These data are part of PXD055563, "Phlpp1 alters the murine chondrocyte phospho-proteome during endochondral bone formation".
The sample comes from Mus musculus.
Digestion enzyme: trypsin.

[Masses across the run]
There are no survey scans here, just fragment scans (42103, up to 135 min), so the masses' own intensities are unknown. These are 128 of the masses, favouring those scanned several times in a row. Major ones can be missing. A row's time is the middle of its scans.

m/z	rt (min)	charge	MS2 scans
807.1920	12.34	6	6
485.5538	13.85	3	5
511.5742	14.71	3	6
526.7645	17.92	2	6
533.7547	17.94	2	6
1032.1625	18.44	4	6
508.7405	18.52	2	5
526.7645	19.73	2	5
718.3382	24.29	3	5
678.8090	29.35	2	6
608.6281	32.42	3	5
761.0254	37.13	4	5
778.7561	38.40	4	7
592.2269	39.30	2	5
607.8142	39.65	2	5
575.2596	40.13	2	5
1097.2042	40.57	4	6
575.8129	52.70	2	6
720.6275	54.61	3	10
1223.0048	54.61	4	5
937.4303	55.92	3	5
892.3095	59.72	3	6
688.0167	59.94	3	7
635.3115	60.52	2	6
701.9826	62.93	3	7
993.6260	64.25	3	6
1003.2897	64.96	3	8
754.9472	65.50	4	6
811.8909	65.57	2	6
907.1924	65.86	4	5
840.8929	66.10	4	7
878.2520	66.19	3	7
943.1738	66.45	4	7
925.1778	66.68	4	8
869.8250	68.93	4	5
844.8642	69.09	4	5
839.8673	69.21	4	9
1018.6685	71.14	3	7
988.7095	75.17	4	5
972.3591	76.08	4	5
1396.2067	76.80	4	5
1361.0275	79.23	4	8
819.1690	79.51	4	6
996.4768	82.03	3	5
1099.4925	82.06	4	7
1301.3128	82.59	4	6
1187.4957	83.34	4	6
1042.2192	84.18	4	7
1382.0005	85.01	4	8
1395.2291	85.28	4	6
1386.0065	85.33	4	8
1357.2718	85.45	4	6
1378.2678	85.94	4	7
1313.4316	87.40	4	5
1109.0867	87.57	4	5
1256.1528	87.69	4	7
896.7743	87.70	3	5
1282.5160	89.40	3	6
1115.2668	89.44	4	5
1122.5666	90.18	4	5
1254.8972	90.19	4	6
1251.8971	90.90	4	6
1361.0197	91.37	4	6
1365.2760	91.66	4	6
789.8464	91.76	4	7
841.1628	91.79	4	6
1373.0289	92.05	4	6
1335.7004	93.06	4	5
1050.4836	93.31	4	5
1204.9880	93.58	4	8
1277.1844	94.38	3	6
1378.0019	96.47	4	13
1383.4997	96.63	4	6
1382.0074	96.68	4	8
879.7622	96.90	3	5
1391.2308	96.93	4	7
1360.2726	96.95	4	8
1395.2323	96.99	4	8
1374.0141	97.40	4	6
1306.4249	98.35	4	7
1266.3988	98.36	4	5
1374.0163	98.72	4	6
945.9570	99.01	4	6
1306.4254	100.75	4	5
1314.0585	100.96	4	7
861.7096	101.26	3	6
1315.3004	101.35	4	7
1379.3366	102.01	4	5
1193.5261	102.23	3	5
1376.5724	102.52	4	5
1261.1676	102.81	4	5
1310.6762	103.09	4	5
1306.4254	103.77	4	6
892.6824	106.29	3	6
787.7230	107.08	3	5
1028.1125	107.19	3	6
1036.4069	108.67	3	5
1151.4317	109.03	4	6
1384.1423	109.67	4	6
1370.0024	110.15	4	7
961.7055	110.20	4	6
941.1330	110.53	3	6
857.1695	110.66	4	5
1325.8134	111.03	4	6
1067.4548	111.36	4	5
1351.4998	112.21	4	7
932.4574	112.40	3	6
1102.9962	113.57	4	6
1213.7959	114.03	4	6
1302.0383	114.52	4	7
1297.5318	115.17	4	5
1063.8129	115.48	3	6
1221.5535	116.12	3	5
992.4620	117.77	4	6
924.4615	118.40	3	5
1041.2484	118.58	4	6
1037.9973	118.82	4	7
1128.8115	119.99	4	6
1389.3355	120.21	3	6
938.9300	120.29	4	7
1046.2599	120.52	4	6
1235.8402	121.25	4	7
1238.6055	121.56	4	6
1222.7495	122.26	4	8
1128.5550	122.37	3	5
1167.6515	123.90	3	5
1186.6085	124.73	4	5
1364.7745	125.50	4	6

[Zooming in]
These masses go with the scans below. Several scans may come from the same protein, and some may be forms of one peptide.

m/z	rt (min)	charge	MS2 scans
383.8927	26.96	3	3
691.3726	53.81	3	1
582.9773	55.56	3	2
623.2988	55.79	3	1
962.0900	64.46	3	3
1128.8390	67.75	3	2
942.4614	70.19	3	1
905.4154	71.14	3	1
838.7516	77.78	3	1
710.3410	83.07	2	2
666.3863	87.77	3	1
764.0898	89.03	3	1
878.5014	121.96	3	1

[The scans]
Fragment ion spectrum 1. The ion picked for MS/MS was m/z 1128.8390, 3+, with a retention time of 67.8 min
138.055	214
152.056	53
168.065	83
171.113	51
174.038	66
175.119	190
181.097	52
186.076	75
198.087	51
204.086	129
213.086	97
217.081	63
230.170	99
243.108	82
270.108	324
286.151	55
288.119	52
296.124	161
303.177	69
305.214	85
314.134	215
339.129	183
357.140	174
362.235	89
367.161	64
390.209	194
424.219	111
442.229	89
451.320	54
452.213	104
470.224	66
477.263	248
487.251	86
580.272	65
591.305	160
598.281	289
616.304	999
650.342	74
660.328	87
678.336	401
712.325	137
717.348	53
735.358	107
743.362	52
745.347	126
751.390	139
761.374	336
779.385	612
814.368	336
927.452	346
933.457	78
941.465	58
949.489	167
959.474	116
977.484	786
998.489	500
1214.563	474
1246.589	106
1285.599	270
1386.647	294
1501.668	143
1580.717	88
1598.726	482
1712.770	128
Fragment matches:
- 175.119: y1
- 213.086: int(PD)
- 217.081: int(DT)
- 243.108: int(QN)
- 270.108: int(PGD)
- 286.151: y2-17
- 288.119: int(DTA)
- 296.124: int(PDT-18)
- 303.177: y2
- 305.214: cleaved tag
- 314.134: int(PDT)
- 357.140: int(PGDS)
- 362.235: b1
- 390.209: y3
- 470.224: int(PGDSL)
- 477.263: b2
- 591.305: b4
- 598.281: int(PGDSLQ)
- 616.304: y5
- 650.342: a5
- 660.328: b5-18
- 678.336: b5
- 745.347: y6
- 751.390: a6
- 761.374: b6-18
- 779.385: b6
- 814.368: y7-98
- 927.452: y8-98
- 949.489: a8
- 959.474: b8-18
- 977.484: b8
- 998.489: y9-98
- 1214.563: y11-98
- 1246.589: b11
- 1285.599: y12-98
- 1386.647: y13-98
- 1501.668: y14-98
- 1598.726: y15-98
- 1712.770: y16-98
ID: [+304.2071]-GDGGSTPTPGDSLQNPDTASEALS[+79.9663]EPESQR (very high, 99%)
Protein: Mitoguardin 2 (Miga2, Q8BK03)

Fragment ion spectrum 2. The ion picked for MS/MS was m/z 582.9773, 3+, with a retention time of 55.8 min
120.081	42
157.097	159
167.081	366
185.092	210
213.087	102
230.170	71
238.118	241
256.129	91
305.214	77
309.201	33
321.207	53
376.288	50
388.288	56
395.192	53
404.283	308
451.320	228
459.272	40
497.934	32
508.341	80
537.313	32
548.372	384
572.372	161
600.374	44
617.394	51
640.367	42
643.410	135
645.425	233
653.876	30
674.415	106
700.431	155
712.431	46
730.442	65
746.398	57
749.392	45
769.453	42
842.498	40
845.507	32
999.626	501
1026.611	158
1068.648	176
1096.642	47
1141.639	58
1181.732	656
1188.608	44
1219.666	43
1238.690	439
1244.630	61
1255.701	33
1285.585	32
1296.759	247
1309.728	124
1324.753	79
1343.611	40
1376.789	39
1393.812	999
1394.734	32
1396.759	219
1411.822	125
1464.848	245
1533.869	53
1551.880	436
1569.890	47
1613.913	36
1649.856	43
Fragment matches:
- 305.214: cleaved tag
- 309.201: y3-98^2+
- 376.288: a1
- 404.283: b1
- 451.320: y1
- 548.372: y2
- 572.372: b3
- 617.394: y3-98
- 643.410: b4
- 712.431: b5-18
- 730.442: b5
ID: [+304.2071]-VPAASNSTS[+79.9663]PK[+304.2071] (high, 90%)
Protein: Histone-lysine N-methyltransferase KMT5B (Kmt5b, Q3U8K7)

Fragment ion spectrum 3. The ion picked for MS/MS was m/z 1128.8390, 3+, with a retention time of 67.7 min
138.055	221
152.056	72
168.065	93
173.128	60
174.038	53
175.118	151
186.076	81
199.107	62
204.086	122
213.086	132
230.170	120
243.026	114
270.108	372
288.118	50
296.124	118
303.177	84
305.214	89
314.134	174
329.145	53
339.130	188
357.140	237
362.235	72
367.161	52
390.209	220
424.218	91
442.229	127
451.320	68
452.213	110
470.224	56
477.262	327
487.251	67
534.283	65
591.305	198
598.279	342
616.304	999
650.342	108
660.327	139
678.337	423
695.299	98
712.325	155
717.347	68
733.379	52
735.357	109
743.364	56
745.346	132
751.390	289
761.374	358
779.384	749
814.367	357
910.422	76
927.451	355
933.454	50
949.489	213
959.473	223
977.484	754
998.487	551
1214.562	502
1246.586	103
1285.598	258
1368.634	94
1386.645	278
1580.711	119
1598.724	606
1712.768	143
Same precursor as scan 1 and at about the same time. Recurring here: that scan's b6, b8, b11, y1, y2, y3, y5 and y6.
Fragment matches:
- 175.118: y1
- 199.107: int(TP)
- 213.086: int(PD)
- 270.108: int(PGD)
- 288.118: int(DTA)
- 296.124: int(PDT-18)
- 303.177: y2
- 305.214: cleaved tag
- 314.134: int(PDT)
- 357.140: int(PGDS)
- 362.235: b1
- 390.209: y3
- 470.224: int(PGDSL)
- 477.262: b2
- 534.283: b3
- 591.305: b4
- 598.279: int(PGDSLQ)
- 616.304: y5
- 650.342: a5
- 660.327: b5-18
- 678.337: b5
- 745.346: y6
- 751.390: a6
- 761.374: b6-18
- 779.384: b6
- 814.367: y7-98
- 927.451: y8-98
- 949.489: a8
- 959.473: b8-18
- 977.484: b8
- 998.487: y9-98
- 1214.562: y11-98
- 1246.586: b11
- 1285.598: y12-98
- 1386.645: y13-98
- 1598.724: y15-98
- 1712.768: y16-98
ID: [+304.2071]-GDGGSTPTPGDSLQNPDTASEALS[+79.9663]EPESQR (very high, 99%)
Protein: Mitoguardin 2 (Miga2, Q8BK03)

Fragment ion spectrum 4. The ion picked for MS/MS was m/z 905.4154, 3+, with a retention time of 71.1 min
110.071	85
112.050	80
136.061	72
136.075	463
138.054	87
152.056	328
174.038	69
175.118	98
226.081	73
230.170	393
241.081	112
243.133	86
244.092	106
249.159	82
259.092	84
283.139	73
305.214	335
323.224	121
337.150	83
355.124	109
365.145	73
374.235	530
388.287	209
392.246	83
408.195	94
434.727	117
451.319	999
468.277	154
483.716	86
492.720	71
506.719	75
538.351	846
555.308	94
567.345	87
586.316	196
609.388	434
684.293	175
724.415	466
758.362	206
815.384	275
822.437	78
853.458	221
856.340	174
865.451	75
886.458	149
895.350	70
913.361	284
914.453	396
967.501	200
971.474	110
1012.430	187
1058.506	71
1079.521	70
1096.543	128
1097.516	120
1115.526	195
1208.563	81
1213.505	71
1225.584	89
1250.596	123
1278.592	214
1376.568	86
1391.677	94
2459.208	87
Fragment matches:
- 136.075: Y immonium
- 226.081: int(EN-18)
- 241.081: int(EE-18)
- 243.133: int(IE)
- 244.092: int(EN)
- 259.092: int(EE)
- 305.214: cleaved tag
- 365.145: int(GSGY)
- 451.319: y1
- 538.351: y2
- 586.316: b3-98
- 609.388: y3
- 684.293: b3
- 724.415: y4
- 758.362: b5-98
- 815.384: b6-98
- 853.458: y5
- 856.340: b5
- 895.350: b6-18
- 913.361: b6
- 914.453: b7-98
- 967.501: y6
- 971.474: b8-98
- 1012.430: b7
- 1058.506: b9-98
- 1079.521: y7-17
- 1096.543: y7
- 1115.526: b10-98
- 1208.563: y8-17
- 1213.505: b10
- 1225.584: y8
- 1278.592: b11-98
- 1376.568: b11
- 1391.677: b12-98
ID: [+304.2071]-S[+79.9663]PDGDGVGSGYIEENEDASK[+304.2071] (very high, 99%)
Protein: F-box only protein 9 (Fbxo9, Q8BK06)

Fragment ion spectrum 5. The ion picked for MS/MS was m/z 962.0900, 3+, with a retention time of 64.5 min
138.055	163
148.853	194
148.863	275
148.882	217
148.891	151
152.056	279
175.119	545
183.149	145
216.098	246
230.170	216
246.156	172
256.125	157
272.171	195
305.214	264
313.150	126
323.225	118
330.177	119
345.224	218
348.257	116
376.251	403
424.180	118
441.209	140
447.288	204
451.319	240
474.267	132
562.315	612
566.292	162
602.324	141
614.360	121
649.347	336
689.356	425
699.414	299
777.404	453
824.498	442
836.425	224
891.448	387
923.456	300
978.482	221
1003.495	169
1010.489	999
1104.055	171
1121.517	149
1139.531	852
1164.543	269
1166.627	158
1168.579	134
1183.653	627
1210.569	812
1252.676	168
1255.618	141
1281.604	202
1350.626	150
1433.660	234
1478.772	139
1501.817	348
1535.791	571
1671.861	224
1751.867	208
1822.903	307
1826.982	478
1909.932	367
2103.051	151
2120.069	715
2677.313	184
Fragment matches:
- 175.119: y1
- 216.098: int(SQ)
- 246.156: y2
- 305.214: cleaved tag
- 345.224: y3
- 348.257: a1
- 376.251: b1
- 447.288: b2
- 474.267: y4
- 562.315: b3
- 602.324: y5
- 649.347: b4
- 689.356: y6
- 777.404: b5
- 836.425: y7
- 891.448: b6
- 923.456: y8
- 978.482: b7
- 1010.489: y9
- 1121.517: y10-18
- 1139.531: y10
- 1164.543: b9
- 1210.569: y11
- 1281.604: y12
- 1350.626: y13-98
ID: [+304.2071]-AADSQNSGEGNTS[+79.9663]AAESSFSQEVAR (high, 90%); or [+304.2071]-AADSQNSGEGNT[+79.9663]SAAESSFSQEVAR (very low, 10%)
Same sequence; the site is what is uncertain.
Protein: Nucleoprotein TPR (Tpr, F6ZDS4)

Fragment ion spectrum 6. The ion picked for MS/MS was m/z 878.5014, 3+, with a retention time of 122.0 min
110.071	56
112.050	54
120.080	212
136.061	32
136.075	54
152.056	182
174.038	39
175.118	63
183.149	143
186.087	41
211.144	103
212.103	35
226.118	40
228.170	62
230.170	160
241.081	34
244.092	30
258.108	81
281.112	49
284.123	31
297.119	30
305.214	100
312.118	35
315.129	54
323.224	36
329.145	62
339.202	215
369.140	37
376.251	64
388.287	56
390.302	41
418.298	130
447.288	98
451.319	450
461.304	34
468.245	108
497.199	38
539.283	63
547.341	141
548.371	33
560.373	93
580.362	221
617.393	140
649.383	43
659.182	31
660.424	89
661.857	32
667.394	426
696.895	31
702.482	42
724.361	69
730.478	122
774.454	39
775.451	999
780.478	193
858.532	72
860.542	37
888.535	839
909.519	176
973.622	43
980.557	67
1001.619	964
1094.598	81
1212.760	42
Fragment matches:
- 183.149: int(LP-28)
- 186.087: int(AN)
- 211.144: int(LP)
- 258.108: int(QE)
- 297.119: int(EAN-18)
- 305.214: cleaved tag
- 315.129: int(EAN)
- 329.145: int(QEA)
- 339.202: int(PLQ)
- 390.302: a1
- 418.298: b1
- 451.319: y1
- 468.245: int(PLQE)
- 539.283: int(PLQEA)
- 547.341: b2
- 580.362: y2
- 649.383: y3-18
- 660.424: b3
- 667.394: y3
- 775.451: b4
- 780.478: y4
- 860.542: a5
- 888.535: b5
- 909.519: y5
- 973.622: a6
- 980.557: y6
- 1001.619: b6
- 1094.598: y7
ID: [+304.2071]-LELDILPLQEANAELSEK[+304.2071] (very high, 99%)
Protein: Nucleoprotein TPR (Tpr, F6ZDS4)

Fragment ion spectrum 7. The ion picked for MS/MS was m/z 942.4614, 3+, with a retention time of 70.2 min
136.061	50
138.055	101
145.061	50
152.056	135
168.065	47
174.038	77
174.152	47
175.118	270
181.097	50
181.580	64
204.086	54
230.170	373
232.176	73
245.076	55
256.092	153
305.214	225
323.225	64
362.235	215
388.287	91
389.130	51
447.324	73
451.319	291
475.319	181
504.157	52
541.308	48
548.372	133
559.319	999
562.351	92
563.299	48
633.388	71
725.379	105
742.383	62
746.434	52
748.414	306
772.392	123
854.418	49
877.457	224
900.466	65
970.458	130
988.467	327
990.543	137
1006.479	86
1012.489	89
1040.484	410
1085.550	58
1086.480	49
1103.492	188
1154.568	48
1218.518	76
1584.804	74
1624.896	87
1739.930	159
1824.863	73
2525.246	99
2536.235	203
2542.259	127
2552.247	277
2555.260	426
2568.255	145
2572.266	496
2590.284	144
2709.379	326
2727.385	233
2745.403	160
Fragment matches:
- 175.118: y1
- 305.214: cleaved tag
- 362.235: b1
- 389.130: int(DSEG)
- 447.324: a2
- 475.319: b2
- 541.308: y5-18
- 559.319: y5
- 562.351: b3
- 633.388: b4
- 746.434: b9-18^2+
- 748.414: b5
- 772.392: y8-98
- 877.457: b6
- 988.467: y10-98
- 990.543: b7
- 1103.492: y11-98
- 1218.518: y12-98
- 1624.896: b10
- 1739.930: b11
ID: [+304.2071]-GISADEISK[+304.2071]DDSEGSS[+79.9663]PSSLR (high, 85%); or [+304.2071]-GISADEISK[+304.2071]DDSEGS[+79.9663]SPSSLR (very low, 10%)
Same sequence; the site is what is uncertain.
Protein: Centrosome-associated protein 350 (Cep350, E9Q309)

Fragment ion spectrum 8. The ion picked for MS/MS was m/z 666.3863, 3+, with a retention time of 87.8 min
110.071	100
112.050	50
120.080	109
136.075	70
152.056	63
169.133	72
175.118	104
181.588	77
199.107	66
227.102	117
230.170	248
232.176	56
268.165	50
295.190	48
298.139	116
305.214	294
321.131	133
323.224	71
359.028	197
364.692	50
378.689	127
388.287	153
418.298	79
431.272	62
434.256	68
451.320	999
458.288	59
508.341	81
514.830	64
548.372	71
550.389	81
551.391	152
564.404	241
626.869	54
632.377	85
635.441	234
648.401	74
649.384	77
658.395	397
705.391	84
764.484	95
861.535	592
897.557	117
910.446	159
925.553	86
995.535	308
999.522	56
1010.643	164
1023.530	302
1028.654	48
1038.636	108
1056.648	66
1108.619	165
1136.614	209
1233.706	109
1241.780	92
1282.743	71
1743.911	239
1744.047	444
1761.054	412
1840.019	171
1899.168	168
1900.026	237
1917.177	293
Fragment matches:
- 268.165: int(PGL)
- 295.190: b2^2+
- 298.139: int(PEA)
- 305.214: cleaved tag
- 378.689: b3^2+
- 431.272: y5^2+
- 451.320: y1
- 564.404: y2
- 635.441: y3
- 658.395: b3-98
- 764.484: y4
- 861.535: y5
- 910.446: b5
- 925.553: b6-98
- 995.535: a6
- 1023.530: b6
- 1038.636: b7-98
- 1108.619: a7
- 1136.614: b7
- 1241.780: y9
ID: [+304.2071]-QRS[+79.9663]PGLLPEALK[+304.2071] (very high, 99%)
Protein: FK506-binding protein-like (Fkbpl, O35450)

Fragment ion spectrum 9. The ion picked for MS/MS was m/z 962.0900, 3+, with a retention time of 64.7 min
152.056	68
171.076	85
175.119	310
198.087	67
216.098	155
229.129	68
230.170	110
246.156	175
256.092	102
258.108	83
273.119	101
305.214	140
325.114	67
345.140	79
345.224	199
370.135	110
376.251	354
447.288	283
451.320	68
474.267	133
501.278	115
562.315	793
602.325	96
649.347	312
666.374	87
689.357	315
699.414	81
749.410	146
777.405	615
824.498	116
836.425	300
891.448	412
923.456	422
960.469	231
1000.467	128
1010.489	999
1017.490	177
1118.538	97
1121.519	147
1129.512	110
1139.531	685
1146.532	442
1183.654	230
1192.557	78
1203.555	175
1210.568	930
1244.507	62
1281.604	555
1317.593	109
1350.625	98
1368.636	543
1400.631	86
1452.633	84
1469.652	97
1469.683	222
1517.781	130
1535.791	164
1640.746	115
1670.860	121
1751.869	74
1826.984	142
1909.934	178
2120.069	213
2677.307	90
The same precursor as scan 5 and at about the same time. A modification may sit on another residue here, which would move the fragments between the two sites. Recurring here: scan 5's y5, y6, y7, y8, y9, y10, y11 and y12.
Fragment matches:
- 175.119: y1
- 198.087: int(SQ-18)
- 216.098: int(SQ)
- 229.129: y2-17
- 246.156: y2
- 258.108: int(QE)
- 273.119: int(GNT)
- 305.214: cleaved tag
- 345.140: int(SQE)
- 345.224: y3
- 376.251: b1
- 447.288: b2
- 474.267: y4
- 562.315: b3
- 602.325: y5
- 649.347: b4
- 689.357: y6
- 749.410: a5
- 777.405: b5
- 836.425: y7
- 891.448: b6
- 923.456: y8
- 960.469: b7-98
- 1010.489: y9
- 1017.490: b8-98
- 1121.519: y10-18
- 1139.531: y10
- 1146.532: b9-98
- 1192.557: y11-18
- 1203.555: b10-98
- 1210.568: y11
- 1244.507: b9
- 1281.604: y12
- 1317.593: b11-98
- 1350.625: y13-18
- 1368.636: y13
- 1469.683: y14
- 1640.746: y16
ID: [+304.2071]-AADSQNS[+79.9663]GEGNTSAAESSFSQEVAR (very high, 99%)
Protein: Nucleoprotein TPR (Tpr, F6ZDS4)

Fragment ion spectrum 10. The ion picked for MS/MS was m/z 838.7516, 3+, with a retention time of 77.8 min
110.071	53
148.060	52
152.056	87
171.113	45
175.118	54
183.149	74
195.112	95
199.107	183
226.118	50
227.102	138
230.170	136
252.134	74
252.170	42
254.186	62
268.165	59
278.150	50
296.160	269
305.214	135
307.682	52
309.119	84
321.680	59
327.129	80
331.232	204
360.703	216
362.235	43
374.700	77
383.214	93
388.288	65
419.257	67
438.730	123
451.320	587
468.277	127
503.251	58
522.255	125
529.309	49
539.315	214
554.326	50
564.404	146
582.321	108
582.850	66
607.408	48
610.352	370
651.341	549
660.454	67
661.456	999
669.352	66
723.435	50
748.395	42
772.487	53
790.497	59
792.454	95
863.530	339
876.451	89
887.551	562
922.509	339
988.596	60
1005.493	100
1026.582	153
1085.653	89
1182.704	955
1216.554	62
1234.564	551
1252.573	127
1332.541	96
Fragment matches:
- 171.113: int(PT-28)
- 195.112: int(PP)
- 199.107: int(PT)
- 226.118: int(PQ)
- 227.102: int(PE)
- 278.150: int(PPT-18)
- 296.160: int(PPT)
- 305.214: cleaved tag
- 327.129: int(GGDP)
- 331.232: y3^2+
- 362.235: b1
- 419.257: b2
- 451.320: y1
- 522.255: int(PPTPE)
- 554.326: a3
- 564.404: y2
- 582.321: b3
- 582.850: y8-18^2+
- 651.341: b4-98
- 661.456: y3
- 748.395: b5-98
- 772.487: y4-18
- 790.497: y4
- 876.451: b6-98
- 887.551: y5
- 988.596: y6
- 1005.493: b7-98
- 1085.653: y7
- 1182.704: y8
- 1234.564: b10-98
- 1332.541: b10
ID: [+304.2071]-GGYS[+79.9663]PQEGGDPPTPEPLK[+304.2071] (very high, 99%)
Protein: Caveolae-associated protein 4 (Cavin4, A2AMM0)

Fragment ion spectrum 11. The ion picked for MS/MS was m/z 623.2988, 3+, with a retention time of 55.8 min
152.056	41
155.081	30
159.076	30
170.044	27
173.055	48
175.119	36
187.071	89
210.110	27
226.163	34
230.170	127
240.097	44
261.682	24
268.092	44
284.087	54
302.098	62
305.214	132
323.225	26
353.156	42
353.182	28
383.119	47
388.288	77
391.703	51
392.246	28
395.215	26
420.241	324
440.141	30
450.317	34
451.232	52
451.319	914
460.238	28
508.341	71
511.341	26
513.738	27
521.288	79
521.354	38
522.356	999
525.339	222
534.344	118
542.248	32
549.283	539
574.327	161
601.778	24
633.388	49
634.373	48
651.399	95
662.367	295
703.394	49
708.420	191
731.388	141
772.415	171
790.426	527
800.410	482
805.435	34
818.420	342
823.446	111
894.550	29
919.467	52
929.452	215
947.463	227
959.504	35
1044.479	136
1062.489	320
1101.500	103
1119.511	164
Fragment matches:
- 159.076: int(GE-28)
- 173.055: int(DG)
- 187.071: int(GE)
- 226.163: y1^2+
- 261.682: y2^2+
- 284.087: int(EDG-18)
- 302.098: int(EDG)
- 305.214: cleaved tag
- 392.246: a1
- 420.241: b1
- 451.319: y1
- 521.288: a2
- 522.356: y2
- 549.283: b2
- 633.388: y3-18
- 634.373: a3
- 651.399: y3
- 662.367: b3
- 708.420: y4
- 731.388: b4-98
- 805.435: y5-18
- 818.420: b5-98
- 823.446: y5
- 947.463: b6-98
- 1062.489: b7-98
- 1119.511: b8-98
ID: [+304.2071]-DELS[+79.9663]SEDGEAK[+304.2071] (moderate, 75%); or [+304.2071]-DELSS[+79.9663]EDGEAK[+304.2071] (very low, 25%)
Same sequence; the site is what is uncertain.
Protein: Ribosome quality control complex subunit NEMF (Nemf, Q8CCP0)

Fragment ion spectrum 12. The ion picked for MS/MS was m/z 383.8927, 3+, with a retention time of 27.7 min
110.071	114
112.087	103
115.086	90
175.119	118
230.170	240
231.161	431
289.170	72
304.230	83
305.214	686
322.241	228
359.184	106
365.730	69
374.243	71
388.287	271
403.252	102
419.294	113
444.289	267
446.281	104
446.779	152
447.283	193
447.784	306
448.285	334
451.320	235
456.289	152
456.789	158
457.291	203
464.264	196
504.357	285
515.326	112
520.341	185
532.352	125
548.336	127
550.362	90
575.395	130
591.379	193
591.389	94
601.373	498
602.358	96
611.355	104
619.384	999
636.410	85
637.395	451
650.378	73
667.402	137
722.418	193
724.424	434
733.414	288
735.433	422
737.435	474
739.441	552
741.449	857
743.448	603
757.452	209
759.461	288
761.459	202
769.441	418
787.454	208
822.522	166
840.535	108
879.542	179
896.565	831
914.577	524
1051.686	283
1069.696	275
Fragment matches: -
ID: unidentified

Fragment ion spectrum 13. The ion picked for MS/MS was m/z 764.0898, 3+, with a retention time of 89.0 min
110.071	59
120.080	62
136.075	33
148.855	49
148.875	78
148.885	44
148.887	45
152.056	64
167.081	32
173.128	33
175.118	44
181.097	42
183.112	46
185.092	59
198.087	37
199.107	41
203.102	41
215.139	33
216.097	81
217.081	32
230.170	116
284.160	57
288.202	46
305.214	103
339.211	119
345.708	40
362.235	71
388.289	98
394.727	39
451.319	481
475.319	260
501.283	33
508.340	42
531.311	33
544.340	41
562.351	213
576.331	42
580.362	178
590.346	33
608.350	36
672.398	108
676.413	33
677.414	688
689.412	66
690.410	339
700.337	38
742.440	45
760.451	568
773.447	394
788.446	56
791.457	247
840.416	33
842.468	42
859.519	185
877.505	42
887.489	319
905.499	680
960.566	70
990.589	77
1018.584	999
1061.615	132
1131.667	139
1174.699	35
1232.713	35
Fragment matches:
- 185.092: int(TT-18)
- 198.087: int(SQ-18)
- 203.102: int(TT)
- 215.139: int(IT)
- 216.097: int(SQ)
- 305.214: cleaved tag
- 339.211: y3^2+
- 362.235: b1
- 451.319: y1
- 475.319: b2
- 531.311: y7-98^2+
- 544.340: b3-18
- 562.351: b3
- 580.362: y2
- 672.398: b4-18
- 677.414: y3
- 690.410: b4
- 760.451: y4-98
- 773.447: b5-18
- 791.457: b5
- 840.416: y4-18
- 859.519: y5-98
- 877.505: a6
- 887.489: b6-18
- 905.499: b6
- 960.566: y6-98
- 990.589: a7
- 1018.584: b7
- 1061.615: y7-98
- 1131.667: b8
- 1174.699: y8-98
- 1232.713: b9
ID: [+304.2071]-GISQTNLITTVT[+79.9663]PEK[+304.2071] (very high, 99%)
Protein: Band 4.1-like protein 3 (Epb41l3, Q9WV92)

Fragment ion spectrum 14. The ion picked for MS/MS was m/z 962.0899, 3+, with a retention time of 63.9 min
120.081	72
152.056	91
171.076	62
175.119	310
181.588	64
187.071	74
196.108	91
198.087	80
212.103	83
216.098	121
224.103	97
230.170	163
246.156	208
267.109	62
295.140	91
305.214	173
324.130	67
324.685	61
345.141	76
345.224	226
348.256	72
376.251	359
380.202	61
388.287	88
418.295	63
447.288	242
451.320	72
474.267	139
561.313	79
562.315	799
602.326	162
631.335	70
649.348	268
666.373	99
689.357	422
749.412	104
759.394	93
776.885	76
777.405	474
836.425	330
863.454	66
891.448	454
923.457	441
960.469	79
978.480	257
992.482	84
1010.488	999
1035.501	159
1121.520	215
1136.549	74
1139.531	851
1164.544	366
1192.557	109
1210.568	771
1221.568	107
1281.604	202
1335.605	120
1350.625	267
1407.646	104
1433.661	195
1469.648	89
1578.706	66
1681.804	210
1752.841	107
Same precursor as scan 5. Recurring here: scan 5's y5, y6, y7, y8, y9, y10, y11 and y12.
Fragment matches:
- 120.081: F immonium
- 175.119: y1
- 187.071: int(AD)
- 198.087: int(SQ-18)
- 216.098: int(SQ)
- 246.156: y2
- 305.214: cleaved tag
- 345.141: int(SQE)
- 345.224: y3
- 348.256: a1
- 376.251: b1
- 447.288: b2
- 474.267: y4
- 562.315: b3
- 602.326: y5
- 631.335: b4-18
- 649.348: b4
- 689.357: y6
- 749.412: a5
- 759.394: b5-18
- 777.405: b5
- 836.425: y7
- 863.454: a6
- 891.448: b6
- 923.457: y8
- 960.469: b7-18
- 978.480: b7
- 992.482: y9-18
- 1010.488: y9
- 1035.501: b8
- 1121.520: y10-18
- 1136.549: a9
- 1139.531: y10
- 1164.544: b9
- 1192.557: y11-18
- 1210.568: y11
- 1221.568: b10
- 1281.604: y12
- 1335.605: b11
- 1350.625: y13-98
ID: [+304.2071]-AADSQNSGEGNTS[+79.9663]AAESSFSQEVAR (high, 95%)
Protein: Nucleoprotein TPR (Tpr, F6ZDS4)

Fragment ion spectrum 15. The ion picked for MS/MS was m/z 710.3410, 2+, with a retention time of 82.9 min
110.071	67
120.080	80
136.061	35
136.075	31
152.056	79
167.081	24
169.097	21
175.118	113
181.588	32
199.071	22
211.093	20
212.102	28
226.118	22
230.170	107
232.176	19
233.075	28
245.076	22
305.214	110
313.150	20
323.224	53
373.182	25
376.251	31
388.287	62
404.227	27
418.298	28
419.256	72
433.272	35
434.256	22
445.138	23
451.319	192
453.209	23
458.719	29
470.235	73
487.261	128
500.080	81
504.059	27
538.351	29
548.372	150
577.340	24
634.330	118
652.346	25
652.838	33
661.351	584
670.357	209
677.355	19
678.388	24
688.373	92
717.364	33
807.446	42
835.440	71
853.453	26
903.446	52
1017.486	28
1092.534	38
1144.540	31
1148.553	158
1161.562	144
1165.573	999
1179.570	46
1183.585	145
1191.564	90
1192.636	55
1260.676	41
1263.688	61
Fragment matches:
- 120.080: F immonium
- 175.118: y1
- 305.214: cleaved tag
- 313.150: int(PNT)
- 373.182: y3-17
- 419.256: b1
- 470.235: y4-17
- 487.261: y4
- 577.340: a2
- 634.330: y5
- 661.351: precursor-98^2+
- 688.373: b3-98
- 717.364: y6-98
- 835.440: b4-98
- 903.446: y7-98
ID: [+304.2071]-NWT[+79.9663]FPNTR (very high, 99%)
Protein: Nck-associated protein 5-like (Nckap5l, Q6GQX2)

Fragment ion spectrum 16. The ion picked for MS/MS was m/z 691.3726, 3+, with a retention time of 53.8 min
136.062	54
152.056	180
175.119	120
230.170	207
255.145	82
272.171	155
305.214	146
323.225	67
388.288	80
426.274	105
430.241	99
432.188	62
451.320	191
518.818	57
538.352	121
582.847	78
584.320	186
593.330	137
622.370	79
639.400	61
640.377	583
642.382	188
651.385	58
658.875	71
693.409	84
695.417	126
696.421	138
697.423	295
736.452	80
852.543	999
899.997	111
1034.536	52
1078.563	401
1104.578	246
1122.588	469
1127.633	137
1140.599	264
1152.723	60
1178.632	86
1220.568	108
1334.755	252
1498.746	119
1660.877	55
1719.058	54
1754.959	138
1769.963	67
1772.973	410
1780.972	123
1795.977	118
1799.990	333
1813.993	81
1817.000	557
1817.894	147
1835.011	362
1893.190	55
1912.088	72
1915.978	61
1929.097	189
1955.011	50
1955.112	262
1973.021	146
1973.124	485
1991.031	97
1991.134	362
Fragment matches:
- 175.119: y1
- 255.145: y2-17
- 272.171: y2
- 305.214: cleaved tag
- 430.241: y4
- 518.818: b4^2+
- 582.847: b5^2+
- 622.370: y6-18
- 640.377: y6
- 852.543: b2
- 1122.588: y11-98
- 1220.568: y11
- 1334.755: b7-98
ID: [+304.2071]-K[+304.2071]DPSQTS[+79.9663]PLGTPR (high, 90%); or [+304.2071]-K[+304.2071]DPSQT[+79.9663]SPLGTPR (very low, 10%)
Same sequence; the site is what is uncertain.
Protein: Pleckstrin homology domain-containing family A member 6 (Plekha6, Q7TQG1)

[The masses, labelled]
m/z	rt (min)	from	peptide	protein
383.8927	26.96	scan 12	unlabelled	-
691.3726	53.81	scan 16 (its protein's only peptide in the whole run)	[+304.2071]-K[+304.2071]DPSQTS[+79.9663]PLGTPR (site uncertain)	Plekha6 (rests on one peptide)
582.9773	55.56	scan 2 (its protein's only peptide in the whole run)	[+304.2071]-VPAASNSTS[+79.9663]PK[+304.2071]	Kmt5b (rests on one peptide)
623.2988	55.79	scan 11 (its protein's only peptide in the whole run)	[+304.2071]-DELS[+79.9663]SEDGEAK[+304.2071] (site uncertain)	Nemf (rests on one peptide)
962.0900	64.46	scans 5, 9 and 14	[+304.2071]-AADSQNS[+79.9663]GEGNTSAAESSFSQEVAR	Tpr
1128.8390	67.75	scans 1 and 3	[+304.2071]-GDGGSTPTPGDSLQNPDTASEALS[+79.9663]EPESQR	Miga2
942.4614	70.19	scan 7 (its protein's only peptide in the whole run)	[+304.2071]-GISADEISK[+304.2071]DDSEGSS[+79.9663]PSSLR (site uncertain)	Cep350 (rests on one peptide)
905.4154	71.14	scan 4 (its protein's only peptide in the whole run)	[+304.2071]-S[+79.9663]PDGDGVGSGYIEENEDASK[+304.2071]	Fbxo9 (rests on one peptide)
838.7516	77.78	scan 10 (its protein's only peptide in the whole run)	[+304.2071]-GGYS[+79.9663]PQEGGDPPTPEPLK[+304.2071]	Cavin4 (rests on one peptide)
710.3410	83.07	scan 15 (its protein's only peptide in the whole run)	[+304.2071]-NWT[+79.9663]FPNTR	Nckap5l (rests on one peptide)
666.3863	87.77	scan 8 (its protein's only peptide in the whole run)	[+304.2071]-QRS[+79.9663]PGLLPEALK[+304.2071]	Fkbpl (rests on one peptide)
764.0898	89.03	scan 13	[+304.2071]-GISQTNLITTVT[+79.9663]PEK[+304.2071]	Epb41l3
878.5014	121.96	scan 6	[+304.2071]-LELDILPLQEANAELSEK[+304.2071]	Tpr

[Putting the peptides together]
- Scans 5, 6, 9 and 14: 2 peptides of Nucleoprotein TPR (Tpr, F6ZDS4). These scans cover residues 1374-1391 and 2099-2123 of its 2431 residues.